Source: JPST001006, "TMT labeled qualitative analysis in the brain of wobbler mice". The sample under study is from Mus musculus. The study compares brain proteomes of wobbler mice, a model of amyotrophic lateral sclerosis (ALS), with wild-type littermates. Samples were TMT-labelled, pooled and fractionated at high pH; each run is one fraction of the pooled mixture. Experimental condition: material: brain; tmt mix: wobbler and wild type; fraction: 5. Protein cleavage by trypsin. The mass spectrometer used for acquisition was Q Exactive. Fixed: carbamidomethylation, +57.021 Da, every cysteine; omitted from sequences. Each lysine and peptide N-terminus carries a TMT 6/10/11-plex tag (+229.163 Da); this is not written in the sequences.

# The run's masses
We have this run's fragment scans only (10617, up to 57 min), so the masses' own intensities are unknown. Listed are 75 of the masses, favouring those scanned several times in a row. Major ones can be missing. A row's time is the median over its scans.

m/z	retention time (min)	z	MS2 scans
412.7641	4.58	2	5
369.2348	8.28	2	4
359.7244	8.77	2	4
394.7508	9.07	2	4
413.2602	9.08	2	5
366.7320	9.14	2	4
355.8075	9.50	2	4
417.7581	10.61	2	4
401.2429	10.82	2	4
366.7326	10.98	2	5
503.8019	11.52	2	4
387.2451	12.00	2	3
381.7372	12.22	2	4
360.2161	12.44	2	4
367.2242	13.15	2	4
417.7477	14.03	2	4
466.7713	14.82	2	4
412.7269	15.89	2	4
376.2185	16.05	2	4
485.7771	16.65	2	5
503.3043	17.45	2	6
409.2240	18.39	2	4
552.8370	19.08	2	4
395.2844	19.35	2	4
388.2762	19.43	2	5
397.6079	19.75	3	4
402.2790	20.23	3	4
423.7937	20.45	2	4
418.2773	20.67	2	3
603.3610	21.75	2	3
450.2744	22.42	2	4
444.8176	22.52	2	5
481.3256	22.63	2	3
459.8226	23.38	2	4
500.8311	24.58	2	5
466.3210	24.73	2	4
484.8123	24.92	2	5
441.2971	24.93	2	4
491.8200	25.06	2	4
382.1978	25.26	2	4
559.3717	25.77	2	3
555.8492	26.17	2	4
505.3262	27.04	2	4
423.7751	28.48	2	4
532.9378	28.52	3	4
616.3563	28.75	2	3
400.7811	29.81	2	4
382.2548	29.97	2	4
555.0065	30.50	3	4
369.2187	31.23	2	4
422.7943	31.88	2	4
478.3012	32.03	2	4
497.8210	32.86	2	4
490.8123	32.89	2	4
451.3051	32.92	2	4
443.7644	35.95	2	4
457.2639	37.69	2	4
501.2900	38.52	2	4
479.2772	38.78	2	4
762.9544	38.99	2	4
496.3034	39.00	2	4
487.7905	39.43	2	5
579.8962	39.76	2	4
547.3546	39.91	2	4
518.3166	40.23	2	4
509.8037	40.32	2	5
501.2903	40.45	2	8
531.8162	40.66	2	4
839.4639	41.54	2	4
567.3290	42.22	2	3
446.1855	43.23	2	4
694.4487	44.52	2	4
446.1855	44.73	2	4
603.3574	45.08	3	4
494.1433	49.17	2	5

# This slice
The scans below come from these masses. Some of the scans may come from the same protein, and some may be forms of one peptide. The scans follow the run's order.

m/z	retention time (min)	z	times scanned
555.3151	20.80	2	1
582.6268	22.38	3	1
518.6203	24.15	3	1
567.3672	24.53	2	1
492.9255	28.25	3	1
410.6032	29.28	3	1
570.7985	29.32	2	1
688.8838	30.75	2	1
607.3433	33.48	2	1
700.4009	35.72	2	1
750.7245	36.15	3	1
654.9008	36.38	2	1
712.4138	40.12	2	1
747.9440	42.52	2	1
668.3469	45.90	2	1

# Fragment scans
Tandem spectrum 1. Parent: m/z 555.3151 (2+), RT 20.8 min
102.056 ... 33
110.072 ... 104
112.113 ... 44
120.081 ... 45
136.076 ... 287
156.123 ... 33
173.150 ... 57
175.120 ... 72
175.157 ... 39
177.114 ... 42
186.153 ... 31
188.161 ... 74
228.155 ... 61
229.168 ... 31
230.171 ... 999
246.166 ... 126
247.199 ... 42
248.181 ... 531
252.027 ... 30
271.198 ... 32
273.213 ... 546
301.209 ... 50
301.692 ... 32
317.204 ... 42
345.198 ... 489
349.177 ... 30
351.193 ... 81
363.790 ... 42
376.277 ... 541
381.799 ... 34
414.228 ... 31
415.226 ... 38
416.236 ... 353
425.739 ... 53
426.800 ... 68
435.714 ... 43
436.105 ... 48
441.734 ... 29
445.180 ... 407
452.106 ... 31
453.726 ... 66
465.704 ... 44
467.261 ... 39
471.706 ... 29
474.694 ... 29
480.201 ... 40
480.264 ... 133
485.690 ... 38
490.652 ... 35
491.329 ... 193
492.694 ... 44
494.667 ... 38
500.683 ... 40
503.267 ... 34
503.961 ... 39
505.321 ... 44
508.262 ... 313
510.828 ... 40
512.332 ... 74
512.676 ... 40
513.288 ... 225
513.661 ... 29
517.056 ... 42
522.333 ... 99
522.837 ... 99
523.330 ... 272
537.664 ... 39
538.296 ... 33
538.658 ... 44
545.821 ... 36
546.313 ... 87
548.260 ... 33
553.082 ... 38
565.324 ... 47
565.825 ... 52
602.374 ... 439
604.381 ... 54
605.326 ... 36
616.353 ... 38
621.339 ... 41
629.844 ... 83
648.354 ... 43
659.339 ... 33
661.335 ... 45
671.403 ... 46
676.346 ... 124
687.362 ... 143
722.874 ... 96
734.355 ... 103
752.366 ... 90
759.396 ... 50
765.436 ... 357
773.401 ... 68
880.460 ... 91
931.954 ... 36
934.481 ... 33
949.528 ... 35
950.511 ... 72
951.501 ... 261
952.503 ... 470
Fragment assignments: none
Shortlist: none found

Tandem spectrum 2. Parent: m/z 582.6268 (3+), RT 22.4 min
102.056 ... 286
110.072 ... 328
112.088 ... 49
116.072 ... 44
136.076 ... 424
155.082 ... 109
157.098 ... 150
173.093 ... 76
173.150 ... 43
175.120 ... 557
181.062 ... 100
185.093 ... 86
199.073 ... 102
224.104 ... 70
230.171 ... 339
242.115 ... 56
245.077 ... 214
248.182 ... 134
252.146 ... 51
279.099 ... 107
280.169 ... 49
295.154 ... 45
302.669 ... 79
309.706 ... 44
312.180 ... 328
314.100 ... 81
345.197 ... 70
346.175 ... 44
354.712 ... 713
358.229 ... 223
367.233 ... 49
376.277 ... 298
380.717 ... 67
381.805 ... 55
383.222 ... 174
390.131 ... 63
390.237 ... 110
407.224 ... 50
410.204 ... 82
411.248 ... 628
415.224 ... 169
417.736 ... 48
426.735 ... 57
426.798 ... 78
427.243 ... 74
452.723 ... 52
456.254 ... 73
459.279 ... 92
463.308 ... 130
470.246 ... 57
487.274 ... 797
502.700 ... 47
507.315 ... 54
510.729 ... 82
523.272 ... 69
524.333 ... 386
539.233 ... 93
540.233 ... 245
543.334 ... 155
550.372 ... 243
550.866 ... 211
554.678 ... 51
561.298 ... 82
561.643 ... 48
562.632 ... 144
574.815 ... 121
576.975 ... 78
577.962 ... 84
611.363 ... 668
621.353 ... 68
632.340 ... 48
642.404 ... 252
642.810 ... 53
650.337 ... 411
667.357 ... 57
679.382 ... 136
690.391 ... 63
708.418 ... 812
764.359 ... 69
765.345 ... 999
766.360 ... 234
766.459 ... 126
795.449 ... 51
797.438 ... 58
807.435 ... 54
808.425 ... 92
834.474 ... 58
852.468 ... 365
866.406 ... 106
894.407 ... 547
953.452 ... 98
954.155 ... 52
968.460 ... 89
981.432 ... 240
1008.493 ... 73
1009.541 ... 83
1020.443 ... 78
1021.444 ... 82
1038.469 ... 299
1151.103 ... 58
Fragment assignments:
175.120  y1 +R
312.180  y2 +H
411.248  y3 +V
524.333  y4 +I
611.363  y5 +S
708.418  y6 +P
354.712  y6^2
383.222  y7^2 +G
852.468  y8 +S
426.735  y8^2
358.229  b1 +Q
487.274  b2 +E
650.337  b3 +Y
894.407  b5 +DE
981.432  b6 +S
1038.469  b7 +G
295.154  y2-NH3
417.736  y8-H2O^2
470.246  b2-NH3
1020.443  b7-H2O
1021.444  b7-NH3
459.279  a2
155.082  internal-GP
157.098  internal-PS-CO
185.093  internal-PS
224.104  internal-SGP-H2O
242.115  internal-SGP
245.077  internal-DE
279.099  internal-YD
102.056  imm E
110.072  imm H
112.088  imm R-NH3
136.076  imm Y
230.171  intact tag
Shortlist:
1) QEYDESGPSIVHR (secure)

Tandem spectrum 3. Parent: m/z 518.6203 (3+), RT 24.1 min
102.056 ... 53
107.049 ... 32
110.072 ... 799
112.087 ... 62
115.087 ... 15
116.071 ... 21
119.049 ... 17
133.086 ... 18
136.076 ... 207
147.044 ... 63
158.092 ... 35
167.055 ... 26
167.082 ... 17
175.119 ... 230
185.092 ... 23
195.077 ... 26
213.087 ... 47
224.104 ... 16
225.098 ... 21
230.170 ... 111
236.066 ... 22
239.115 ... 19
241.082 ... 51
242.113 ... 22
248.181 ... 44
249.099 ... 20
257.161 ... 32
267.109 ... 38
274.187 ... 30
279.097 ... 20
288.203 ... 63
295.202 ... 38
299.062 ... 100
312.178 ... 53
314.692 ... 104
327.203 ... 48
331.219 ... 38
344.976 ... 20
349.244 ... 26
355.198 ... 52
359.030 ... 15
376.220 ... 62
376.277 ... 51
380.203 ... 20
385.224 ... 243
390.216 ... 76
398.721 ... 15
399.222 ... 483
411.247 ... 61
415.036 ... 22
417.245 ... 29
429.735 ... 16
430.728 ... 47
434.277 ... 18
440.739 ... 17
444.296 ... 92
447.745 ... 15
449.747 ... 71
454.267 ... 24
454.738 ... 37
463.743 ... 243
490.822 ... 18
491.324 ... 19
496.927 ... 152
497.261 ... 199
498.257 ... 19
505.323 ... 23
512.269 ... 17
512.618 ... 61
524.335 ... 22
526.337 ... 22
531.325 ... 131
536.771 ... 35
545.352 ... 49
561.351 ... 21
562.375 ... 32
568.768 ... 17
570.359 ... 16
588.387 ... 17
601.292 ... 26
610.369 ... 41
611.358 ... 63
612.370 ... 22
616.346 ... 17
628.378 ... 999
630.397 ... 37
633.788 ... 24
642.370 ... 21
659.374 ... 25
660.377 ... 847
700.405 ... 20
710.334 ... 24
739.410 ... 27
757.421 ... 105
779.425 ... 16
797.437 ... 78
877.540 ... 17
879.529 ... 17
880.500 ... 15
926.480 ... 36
Fragment assignments:
175.119  y1 +R
274.187  y2 +V
531.325  y5 +SGI
628.378  y6 +P
314.692  y6^2
757.421  y7 +E
447.745  y8^2 +H
331.219  b1 +T
545.352  b3 +LT
660.377  b4 +D
797.437  b5 +H
399.222  b5^2
926.480  b6 +E
463.743  b6^2
512.269  b7^2 +P
158.092  y1-NH3
257.161  y2-NH3
610.369  y6-H2O
739.410  y7-H2O
642.370  b4-H2O
779.425  b5-H2O
390.216  b5-H2O^2
454.738  b6-H2O^2
512.618  precursor-H2O^3
167.082  internal-PS-H2O
185.092  internal-PS
224.104  internal-PSG-H2O
239.115  internal-HE-CO
242.113  internal-PSG
249.099  internal-HE-H2O
267.109  internal-HE
355.198  internal-PSGI
454.267  internal-PSGIV
102.056  imm E
110.072  imm H
112.087  imm R-NH3
230.170  intact tag
Shortlist:
1) TLTDHEPSGIVR (secure)

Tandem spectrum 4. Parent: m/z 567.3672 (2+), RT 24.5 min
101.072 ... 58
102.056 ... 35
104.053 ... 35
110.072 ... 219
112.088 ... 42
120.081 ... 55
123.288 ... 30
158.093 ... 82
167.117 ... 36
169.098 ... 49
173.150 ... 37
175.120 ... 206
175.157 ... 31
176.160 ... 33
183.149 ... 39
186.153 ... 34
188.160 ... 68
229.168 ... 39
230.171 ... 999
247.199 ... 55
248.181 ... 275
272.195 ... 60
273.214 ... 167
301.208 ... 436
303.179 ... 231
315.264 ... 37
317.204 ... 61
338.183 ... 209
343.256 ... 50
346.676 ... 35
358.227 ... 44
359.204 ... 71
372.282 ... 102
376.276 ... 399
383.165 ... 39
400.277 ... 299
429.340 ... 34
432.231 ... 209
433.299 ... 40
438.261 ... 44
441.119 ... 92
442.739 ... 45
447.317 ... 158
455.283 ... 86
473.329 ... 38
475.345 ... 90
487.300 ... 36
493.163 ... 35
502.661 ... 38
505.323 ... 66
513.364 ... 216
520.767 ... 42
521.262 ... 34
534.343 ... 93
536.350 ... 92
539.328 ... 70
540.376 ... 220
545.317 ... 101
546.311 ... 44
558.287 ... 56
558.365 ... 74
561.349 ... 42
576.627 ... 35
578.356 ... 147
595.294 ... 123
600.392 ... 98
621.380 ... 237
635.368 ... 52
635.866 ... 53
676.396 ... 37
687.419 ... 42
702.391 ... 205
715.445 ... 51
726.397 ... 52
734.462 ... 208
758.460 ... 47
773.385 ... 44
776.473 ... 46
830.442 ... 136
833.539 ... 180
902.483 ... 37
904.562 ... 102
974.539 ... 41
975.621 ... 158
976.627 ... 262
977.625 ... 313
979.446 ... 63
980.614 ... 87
Fragment assignments:
376.276  y1 +K
447.317  y2 +A
534.343  y3 +S
621.380  y4 +S
734.462  y5 +L
833.539  y6 +V
301.208  b1 +A
400.277  b2 +V
513.364  b3 +L
600.392  b4 +S
687.419  b5 +S
758.460  b6 +A
273.214  a1
372.282  a2
558.365  precursor-H2O^2
230.171  intact tag
Shortlist:
1) AVLSSAK (secure)

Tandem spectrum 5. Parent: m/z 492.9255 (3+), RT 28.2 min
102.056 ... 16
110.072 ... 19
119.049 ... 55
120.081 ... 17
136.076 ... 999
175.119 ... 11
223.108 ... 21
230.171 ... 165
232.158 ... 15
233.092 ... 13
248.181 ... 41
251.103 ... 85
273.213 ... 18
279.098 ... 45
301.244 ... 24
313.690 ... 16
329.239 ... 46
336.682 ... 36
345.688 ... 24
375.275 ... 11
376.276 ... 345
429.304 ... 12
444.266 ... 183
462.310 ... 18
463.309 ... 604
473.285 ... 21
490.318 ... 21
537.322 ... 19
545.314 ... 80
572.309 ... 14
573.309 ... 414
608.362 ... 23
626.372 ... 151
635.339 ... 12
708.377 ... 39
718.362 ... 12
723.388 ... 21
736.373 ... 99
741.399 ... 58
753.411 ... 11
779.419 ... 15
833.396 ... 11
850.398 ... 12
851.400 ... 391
Fragment assignments:
376.276  y1 +K
463.309  y2 +S
232.158  y2^2
626.372  y3 +Y
313.690  y3^2
741.399  y4 +D
329.239  b1 +V
444.266  b2 +D
573.309  b3 +E
736.373  b4 +Y
851.400  b5 +D
608.362  y3-H2O
723.388  y4-H2O
718.362  b4-H2O
833.396  b5-H2O
301.244  a1
545.314  a3
708.377  a4
223.108  internal-YS-CO
233.092  internal-YS-H2O
251.103  internal-YS
279.098  internal-YD
102.056  imm E
136.076  imm Y
230.171  intact tag
Shortlist:
1) VDEYDYSK (secure)

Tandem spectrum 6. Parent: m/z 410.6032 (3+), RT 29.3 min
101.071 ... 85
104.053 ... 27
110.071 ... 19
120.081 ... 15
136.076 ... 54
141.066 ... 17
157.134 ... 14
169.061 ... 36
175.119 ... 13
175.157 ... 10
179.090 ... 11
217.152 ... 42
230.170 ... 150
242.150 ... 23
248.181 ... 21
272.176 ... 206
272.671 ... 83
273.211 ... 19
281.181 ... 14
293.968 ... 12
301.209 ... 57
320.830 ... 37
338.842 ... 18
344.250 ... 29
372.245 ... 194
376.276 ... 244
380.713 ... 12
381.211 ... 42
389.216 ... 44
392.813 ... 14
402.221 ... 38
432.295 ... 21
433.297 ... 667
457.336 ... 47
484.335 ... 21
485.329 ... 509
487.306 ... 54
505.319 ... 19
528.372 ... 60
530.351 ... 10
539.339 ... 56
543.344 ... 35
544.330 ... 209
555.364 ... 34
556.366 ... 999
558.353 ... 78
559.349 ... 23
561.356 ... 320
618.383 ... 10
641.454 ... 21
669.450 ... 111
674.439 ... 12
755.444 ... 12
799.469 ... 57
Fragment assignments:
376.276  y1 +K
433.297  y2 +G
217.152  y2^2
561.356  y3 +Q
281.181  y3^2
674.439  y4 +I
301.209  b1 +A
372.245  b2 +A
485.329  b3 +L
556.366  b4 +A
669.450  b5 +I
543.344  y3-H2O
544.330  y3-NH3
272.671  y3-NH3^2
273.211  a1
344.250  a2
457.336  a3
528.372  a4
641.454  a5
242.150  internal-IQ
101.071  imm Q
230.170  intact tag
Shortlist:
1) AALAIQGK (secure)

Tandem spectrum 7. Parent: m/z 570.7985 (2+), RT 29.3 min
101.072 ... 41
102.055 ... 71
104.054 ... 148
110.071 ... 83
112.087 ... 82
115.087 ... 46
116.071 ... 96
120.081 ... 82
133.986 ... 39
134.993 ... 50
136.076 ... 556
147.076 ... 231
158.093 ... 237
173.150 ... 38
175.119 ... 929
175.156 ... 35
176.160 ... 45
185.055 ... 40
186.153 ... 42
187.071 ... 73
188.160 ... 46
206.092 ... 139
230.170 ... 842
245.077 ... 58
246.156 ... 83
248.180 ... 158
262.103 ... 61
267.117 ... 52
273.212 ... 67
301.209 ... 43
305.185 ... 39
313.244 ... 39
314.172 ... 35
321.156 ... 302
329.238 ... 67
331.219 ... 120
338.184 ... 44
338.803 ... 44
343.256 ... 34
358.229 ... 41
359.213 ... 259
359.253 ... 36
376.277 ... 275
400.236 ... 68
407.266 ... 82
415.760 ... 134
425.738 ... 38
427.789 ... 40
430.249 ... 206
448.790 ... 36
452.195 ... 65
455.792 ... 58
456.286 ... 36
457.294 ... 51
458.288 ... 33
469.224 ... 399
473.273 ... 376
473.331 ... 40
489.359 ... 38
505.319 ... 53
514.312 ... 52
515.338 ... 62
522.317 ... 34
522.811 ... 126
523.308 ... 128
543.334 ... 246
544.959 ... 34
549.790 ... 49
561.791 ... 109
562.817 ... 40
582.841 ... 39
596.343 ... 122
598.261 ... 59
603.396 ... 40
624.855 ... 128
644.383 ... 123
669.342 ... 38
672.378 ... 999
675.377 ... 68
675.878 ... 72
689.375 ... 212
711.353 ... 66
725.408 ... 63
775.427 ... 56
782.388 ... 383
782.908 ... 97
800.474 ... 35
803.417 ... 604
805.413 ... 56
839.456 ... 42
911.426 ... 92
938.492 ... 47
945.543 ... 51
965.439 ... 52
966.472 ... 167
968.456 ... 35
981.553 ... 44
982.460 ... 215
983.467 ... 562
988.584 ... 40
Fragment assignments:
175.119  y1 +R
338.184  y2 +Y
469.224  y3 +M
598.261  y4 +E
711.353  y5 +L
782.388  y6 +A
359.213  b1 +E
430.249  b2 +A
543.334  b3 +L
672.378  b4 +E
803.417  b5 +M
966.472  b6 +Y
158.093  y1-NH3
321.156  y2-NH3
452.195  y3-NH3
331.219  a1
515.338  a3
644.383  a4
775.427  a5
938.492  a6
561.791  precursor-H2O^2
314.172  internal-ALE
102.055  imm E
104.054  imm M
112.087  imm R-NH3
136.076  imm Y
230.170  intact tag
Shortlist:
1) EALEMYR (secure)

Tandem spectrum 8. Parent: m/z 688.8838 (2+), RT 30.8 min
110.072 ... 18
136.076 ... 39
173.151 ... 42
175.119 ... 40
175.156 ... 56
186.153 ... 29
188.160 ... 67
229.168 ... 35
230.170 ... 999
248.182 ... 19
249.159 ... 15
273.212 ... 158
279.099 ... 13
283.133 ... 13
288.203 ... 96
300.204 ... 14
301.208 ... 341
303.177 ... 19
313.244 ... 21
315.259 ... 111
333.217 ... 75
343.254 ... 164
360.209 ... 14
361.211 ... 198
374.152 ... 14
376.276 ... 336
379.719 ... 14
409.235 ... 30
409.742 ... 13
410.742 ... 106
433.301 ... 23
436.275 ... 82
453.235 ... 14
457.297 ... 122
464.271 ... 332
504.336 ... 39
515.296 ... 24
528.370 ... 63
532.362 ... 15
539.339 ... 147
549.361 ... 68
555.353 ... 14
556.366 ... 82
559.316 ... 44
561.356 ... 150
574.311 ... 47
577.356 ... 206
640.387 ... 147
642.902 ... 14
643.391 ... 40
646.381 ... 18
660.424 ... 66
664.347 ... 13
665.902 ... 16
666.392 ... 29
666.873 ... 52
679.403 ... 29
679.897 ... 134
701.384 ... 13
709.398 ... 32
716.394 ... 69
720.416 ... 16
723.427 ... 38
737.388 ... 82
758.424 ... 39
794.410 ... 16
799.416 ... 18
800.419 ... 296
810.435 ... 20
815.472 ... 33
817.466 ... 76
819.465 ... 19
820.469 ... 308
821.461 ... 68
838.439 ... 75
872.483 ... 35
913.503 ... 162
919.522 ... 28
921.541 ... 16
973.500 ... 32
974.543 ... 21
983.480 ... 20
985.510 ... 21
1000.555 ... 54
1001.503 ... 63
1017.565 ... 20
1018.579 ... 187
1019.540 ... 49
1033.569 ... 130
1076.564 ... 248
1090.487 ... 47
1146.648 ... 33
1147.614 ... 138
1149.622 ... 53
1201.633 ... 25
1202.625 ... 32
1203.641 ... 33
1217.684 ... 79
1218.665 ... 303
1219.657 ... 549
Fragment assignments:
376.276  y1 +K
539.339  y2 +Y
640.387  y3 +T
800.419  y4 +C
913.503  y5 +I
1076.564  y6 +Y
301.208  b1 +A
464.271  b2 +Y
577.356  b3 +I
737.388  b4 +C
838.439  b5 +T
1001.503  b6 +Y
983.480  b6-H2O
273.212  a1
436.275  a2
549.361  a3
810.435  a5
973.500  a6
136.076  imm Y
230.170  intact tag
Shortlist:
1) AYICTYK (secure)
Likely co-fragmented peptide: INVCVGQK (2+), giving b2 457.297, y2 504.336, b3 556.366, y3 561.356, y4 660.424, b4 716.394, b6 872.483, y6 919.522, y7 1033.569

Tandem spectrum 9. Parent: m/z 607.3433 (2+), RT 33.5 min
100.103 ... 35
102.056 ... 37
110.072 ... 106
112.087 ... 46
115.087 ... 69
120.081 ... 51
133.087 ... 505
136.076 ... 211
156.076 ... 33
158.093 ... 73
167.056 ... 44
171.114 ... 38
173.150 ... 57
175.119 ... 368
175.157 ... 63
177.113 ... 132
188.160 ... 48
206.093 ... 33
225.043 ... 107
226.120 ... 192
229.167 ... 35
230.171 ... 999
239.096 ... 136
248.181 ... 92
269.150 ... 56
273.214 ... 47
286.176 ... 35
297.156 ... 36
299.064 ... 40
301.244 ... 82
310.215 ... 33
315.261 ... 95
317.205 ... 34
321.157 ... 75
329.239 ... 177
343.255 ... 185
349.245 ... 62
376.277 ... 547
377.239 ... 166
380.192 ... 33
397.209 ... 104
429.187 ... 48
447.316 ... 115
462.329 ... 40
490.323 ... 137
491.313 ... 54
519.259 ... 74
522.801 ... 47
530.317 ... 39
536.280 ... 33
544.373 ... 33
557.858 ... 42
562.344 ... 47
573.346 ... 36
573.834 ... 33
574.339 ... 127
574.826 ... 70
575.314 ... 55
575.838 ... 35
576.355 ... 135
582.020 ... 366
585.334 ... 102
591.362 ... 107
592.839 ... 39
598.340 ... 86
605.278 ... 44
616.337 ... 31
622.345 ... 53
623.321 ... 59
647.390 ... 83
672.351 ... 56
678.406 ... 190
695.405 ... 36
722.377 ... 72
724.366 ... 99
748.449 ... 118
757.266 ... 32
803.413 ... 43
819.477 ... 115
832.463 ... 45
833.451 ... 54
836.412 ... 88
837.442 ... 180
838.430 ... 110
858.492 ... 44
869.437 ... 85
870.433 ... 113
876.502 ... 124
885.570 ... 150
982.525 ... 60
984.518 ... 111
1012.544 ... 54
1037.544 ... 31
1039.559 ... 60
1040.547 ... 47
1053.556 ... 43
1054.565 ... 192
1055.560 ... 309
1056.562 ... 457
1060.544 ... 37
Fragment assignments:
175.119  y1 +R
536.280  y4 +PTY
623.321  y5 +S
724.366  y6 +T
837.442  y7 +L
377.239  b1 +F
490.323  b2 +L
591.362  b3 +T
678.406  b4 +S
876.502  b6 +PT
1039.559  b7 +Y
158.093  y1-NH3
321.157  y2-NH3
519.259  y4-NH3
858.492  b6-H2O
349.245  a1
462.329  a2
598.340  precursor-H2O^2
112.087  imm R-NH3
120.081  imm F
136.076  imm Y
230.171  intact tag
Shortlist:
1) FLTSPTYR (secure)

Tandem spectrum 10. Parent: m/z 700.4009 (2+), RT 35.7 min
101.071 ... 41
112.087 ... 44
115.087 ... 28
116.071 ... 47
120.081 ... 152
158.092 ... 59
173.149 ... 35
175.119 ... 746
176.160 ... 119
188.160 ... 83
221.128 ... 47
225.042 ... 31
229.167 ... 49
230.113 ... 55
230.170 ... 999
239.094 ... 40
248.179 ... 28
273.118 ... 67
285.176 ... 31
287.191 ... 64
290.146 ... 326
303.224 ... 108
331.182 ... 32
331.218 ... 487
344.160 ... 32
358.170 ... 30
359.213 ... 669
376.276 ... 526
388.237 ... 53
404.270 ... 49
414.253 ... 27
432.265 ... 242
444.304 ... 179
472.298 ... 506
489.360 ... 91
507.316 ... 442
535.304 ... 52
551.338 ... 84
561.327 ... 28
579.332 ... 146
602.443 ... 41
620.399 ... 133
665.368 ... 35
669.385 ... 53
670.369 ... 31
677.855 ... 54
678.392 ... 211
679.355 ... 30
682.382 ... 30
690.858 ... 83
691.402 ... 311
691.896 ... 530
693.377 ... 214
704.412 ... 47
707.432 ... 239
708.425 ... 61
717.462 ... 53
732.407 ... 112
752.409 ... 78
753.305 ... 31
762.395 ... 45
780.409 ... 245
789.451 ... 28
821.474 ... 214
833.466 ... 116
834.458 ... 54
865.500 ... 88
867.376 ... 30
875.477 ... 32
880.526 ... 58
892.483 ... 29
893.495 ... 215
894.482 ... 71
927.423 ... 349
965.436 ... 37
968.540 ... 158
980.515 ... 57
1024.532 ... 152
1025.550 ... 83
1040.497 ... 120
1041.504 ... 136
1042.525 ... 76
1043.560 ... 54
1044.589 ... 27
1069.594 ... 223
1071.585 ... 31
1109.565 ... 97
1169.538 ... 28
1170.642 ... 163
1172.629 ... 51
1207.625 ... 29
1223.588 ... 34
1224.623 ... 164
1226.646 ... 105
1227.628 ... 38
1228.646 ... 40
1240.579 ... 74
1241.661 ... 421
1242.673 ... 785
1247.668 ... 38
Fragment assignments:
376.276  y1 +K
507.316  y2 +M
620.399  y3 +I
707.432  y4 +S
821.474  y5 +N
968.540  y6 +F
1069.594  y7 +T
535.304  y7^2
331.218  b1 +T
432.265  b2 +T
579.332  b3 +F
693.377  b4 +N
780.409  b5 +S
893.495  b6 +I
1024.532  b7 +M
414.253  b2-H2O
561.327  b3-H2O
762.395  b5-H2O
875.477  b6-H2O
303.224  a1
404.270  a2
551.338  a3
752.409  a5
865.500  a6
691.402  precursor-H2O^2
691.896  precursor-NH3^2
120.081  imm F
230.170  intact tag
Shortlist:
1) TTFNSIMK (secure)

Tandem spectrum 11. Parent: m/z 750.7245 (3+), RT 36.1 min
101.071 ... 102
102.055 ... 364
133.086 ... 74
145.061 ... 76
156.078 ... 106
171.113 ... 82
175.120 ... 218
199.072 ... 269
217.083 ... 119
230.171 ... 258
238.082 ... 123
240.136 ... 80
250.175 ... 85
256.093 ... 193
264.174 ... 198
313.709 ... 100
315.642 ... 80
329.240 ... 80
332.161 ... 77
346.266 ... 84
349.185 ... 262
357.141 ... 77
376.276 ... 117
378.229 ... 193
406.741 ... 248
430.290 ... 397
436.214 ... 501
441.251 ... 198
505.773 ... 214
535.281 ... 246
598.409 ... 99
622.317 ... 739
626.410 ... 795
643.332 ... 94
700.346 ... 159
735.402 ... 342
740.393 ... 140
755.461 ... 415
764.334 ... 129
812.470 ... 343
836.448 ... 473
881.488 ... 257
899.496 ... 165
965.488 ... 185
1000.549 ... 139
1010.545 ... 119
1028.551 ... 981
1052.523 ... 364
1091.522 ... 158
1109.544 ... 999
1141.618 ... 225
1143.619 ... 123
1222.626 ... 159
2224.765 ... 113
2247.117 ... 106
Fragment assignments:
175.120  y1 +R
349.185  y3 +SS
436.214  y4 +S
535.281  y5 +V
622.317  y6 +S
735.402  y7 +L
836.448  y8 +T
965.488  y9 +E
1052.523  y10 +S
1109.544  y11 +G
1222.626  y12 +I
329.240  b1 +V
430.290  b2 +T
626.410  b4 +PV
755.461  b5 +E
812.470  b6 +G
899.496  b7 +S
1028.551  b8 +E
1141.618  b9 +I
332.161  y3-NH3
1091.522  y11-H2O
881.488  b7-H2O
1010.545  b8-H2O
598.409  a4
1000.549  a8
145.061  internal-GS
171.113  internal-IG
199.072  internal-SE-H2O
217.083  internal-SE
102.055  imm E
230.171  intact tag
Shortlist:
1) VTPVEGSEIGSETLSVSSSR (secure)

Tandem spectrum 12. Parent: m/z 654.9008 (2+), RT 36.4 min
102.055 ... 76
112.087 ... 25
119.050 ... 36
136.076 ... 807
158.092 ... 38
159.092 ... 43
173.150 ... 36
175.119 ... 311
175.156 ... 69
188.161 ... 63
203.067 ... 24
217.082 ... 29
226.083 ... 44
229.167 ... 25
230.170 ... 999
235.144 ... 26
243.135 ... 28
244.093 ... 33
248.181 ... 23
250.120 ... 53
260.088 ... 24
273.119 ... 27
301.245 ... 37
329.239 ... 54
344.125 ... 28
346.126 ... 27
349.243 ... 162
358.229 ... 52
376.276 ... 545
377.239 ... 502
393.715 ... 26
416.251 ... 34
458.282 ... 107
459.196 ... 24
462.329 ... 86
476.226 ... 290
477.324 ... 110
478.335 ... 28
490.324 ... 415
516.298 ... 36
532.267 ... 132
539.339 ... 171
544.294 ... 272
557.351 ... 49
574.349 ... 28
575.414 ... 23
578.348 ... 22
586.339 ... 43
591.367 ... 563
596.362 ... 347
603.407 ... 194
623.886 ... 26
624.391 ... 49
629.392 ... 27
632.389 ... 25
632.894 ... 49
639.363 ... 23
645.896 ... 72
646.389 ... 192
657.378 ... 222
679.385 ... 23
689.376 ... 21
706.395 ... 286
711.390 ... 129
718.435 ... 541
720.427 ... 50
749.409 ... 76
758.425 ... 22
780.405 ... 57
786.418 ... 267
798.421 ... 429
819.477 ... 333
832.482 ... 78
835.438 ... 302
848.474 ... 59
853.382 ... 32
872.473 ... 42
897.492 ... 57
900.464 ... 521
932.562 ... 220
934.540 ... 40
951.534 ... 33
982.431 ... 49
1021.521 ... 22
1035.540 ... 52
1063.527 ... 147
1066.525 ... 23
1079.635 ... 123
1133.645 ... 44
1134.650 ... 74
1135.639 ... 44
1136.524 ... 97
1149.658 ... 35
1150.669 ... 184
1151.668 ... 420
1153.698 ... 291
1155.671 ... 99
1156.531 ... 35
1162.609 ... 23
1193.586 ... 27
Fragment assignments:
376.276  y1 +K
477.324  y2 +T
591.367  y3 +N
706.395  y4 +D
819.477  y5 +I
932.562  y6 +I
377.239  b1 +F
490.324  b2 +I
603.407  b3 +I
718.435  b4 +D
832.482  b5 +N
349.243  a1
462.329  a2
575.414  a3
645.896  precursor-H2O^2
646.389  precursor-NH3^2
230.170  intact tag
Shortlist:
1) FIIDNTK (secure)

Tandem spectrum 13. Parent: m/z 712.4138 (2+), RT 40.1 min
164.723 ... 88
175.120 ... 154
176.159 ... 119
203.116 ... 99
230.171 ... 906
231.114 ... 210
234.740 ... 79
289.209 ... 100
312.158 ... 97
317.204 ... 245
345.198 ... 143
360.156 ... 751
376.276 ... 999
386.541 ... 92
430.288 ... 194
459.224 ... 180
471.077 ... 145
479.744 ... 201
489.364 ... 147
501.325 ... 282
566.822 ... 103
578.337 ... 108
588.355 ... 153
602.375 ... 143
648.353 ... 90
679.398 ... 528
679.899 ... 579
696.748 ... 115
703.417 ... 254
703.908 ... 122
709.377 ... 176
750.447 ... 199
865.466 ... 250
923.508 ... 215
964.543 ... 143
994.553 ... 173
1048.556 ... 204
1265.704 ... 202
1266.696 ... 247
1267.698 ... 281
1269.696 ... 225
Fragment assignments:
376.276  y1 +K
578.337  y3 +SD
709.377  y4 +M
923.508  y6 +TL
994.553  y7 +A
317.204  b1 +S
430.288  b2 +I
501.325  b3 +A
602.375  b4 +T
1048.556  b8
289.209  a1
703.417  precursor-H2O^2
703.908  precursor-NH3^2
230.171  intact tag
Shortlist:
1) SIATLMSDK (secure)

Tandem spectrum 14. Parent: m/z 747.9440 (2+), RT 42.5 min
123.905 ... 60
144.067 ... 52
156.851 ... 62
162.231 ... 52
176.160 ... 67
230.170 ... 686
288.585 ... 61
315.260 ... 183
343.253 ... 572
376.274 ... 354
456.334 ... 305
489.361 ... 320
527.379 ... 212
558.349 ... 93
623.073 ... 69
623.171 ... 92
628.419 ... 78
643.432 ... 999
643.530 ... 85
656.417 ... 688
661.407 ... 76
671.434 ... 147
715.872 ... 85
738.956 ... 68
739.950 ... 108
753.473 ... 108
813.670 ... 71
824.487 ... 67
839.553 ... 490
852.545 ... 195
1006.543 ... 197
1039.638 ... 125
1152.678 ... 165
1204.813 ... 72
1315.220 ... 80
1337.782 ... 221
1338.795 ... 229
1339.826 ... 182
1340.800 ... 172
Fragment assignments:
376.274  y1 +K
489.361  y2 +L
661.407  y4 +GD
824.487  y5 +Y
343.253  b1 +I
558.349  b3 +SQ
671.434  b4 +L
1006.543  b7 +YGD
315.260  a1
738.956  precursor-H2O^2
230.170  intact tag
Shortlist:
1) ISQLYGDLK (favoured)
Likely co-fragmented peptide: LLAEPVPGIK (2+), giving b3 527.379, y4 643.432, b4 656.417, b5 753.473, y6 839.553, b6 852.545, y8 1039.638

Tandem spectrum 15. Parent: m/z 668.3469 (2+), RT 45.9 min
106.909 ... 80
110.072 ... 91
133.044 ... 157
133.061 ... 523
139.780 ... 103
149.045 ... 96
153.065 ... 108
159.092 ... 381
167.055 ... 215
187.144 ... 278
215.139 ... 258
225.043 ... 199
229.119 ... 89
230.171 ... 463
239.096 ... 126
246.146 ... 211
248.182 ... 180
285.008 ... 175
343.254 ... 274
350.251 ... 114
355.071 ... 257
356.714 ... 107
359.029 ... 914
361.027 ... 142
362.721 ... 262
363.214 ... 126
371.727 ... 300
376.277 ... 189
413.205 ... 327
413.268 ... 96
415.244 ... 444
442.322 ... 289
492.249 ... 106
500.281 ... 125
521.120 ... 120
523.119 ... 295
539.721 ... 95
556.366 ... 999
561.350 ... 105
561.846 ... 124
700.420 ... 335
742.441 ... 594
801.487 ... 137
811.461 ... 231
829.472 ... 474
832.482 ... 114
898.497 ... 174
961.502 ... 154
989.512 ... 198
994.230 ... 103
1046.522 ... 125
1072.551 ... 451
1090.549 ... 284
Fragment assignments:
133.061  y1 +N
246.146  y2 +L
343.254  b1 +L
442.322  b2 +V
556.366  b3 +N
742.441  b4 +W
829.472  b5 +S
989.512  b6 +C
1090.549  b7 +T
229.119  y2-NH3
811.461  b5-H2O
1072.551  b7-H2O
801.487  a5
133.044  imm C(cam)
159.092  imm W
230.171  intact tag
Shortlist:
1) LVNWSCTLN (secure)

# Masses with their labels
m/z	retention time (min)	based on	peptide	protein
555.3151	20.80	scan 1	no label	-
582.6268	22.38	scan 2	QEYDESGPSIVHR	Actg1 (or a close relative)
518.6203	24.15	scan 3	TLTDHEPSGIVR	Plppr4
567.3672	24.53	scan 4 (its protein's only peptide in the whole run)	AVLSSAK	Guf1 (rests on one peptide)
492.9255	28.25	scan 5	VDEYDYSK	Sdha
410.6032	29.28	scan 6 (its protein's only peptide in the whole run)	AALAIQGK	Pcp4l1 (rests on one peptide)
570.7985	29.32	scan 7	EALEMYR	Dgkz
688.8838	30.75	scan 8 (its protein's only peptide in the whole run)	AYICTYK	Cdip1 (rests on one peptide)
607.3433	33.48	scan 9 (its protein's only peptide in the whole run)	FLTSPTYR	Rgs19 (rests on one peptide)
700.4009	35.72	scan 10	TTFNSIMK	Actg1 (or a close relative)
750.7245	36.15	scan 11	VTPVEGSEIGSETLSVSSSR	Plppr4
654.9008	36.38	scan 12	FIIDNTK	Plaa
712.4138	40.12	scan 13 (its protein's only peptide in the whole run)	SIATLMSDK	Slc4a3 (rests on one peptide)
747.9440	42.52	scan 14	ISQLYGDLK (uncertain)	Sdha, if the peptide is right
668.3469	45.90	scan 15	LVNWSCTLN	Vars1

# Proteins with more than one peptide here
- Scans 2 and 10: 2 peptides of Actin, cytoplasmic 2 (Actg1, P63260). These scans cover residues 277-284 and 360-372 of its 375 residues. Each could also come from a close relative.
- Scans 3 and 11: 2 peptides of Phospholipid phosphatase-related protein type 4 (Plppr4, Q7TME0). These scans cover residues 613-624 and 708-727 of its 766 residues.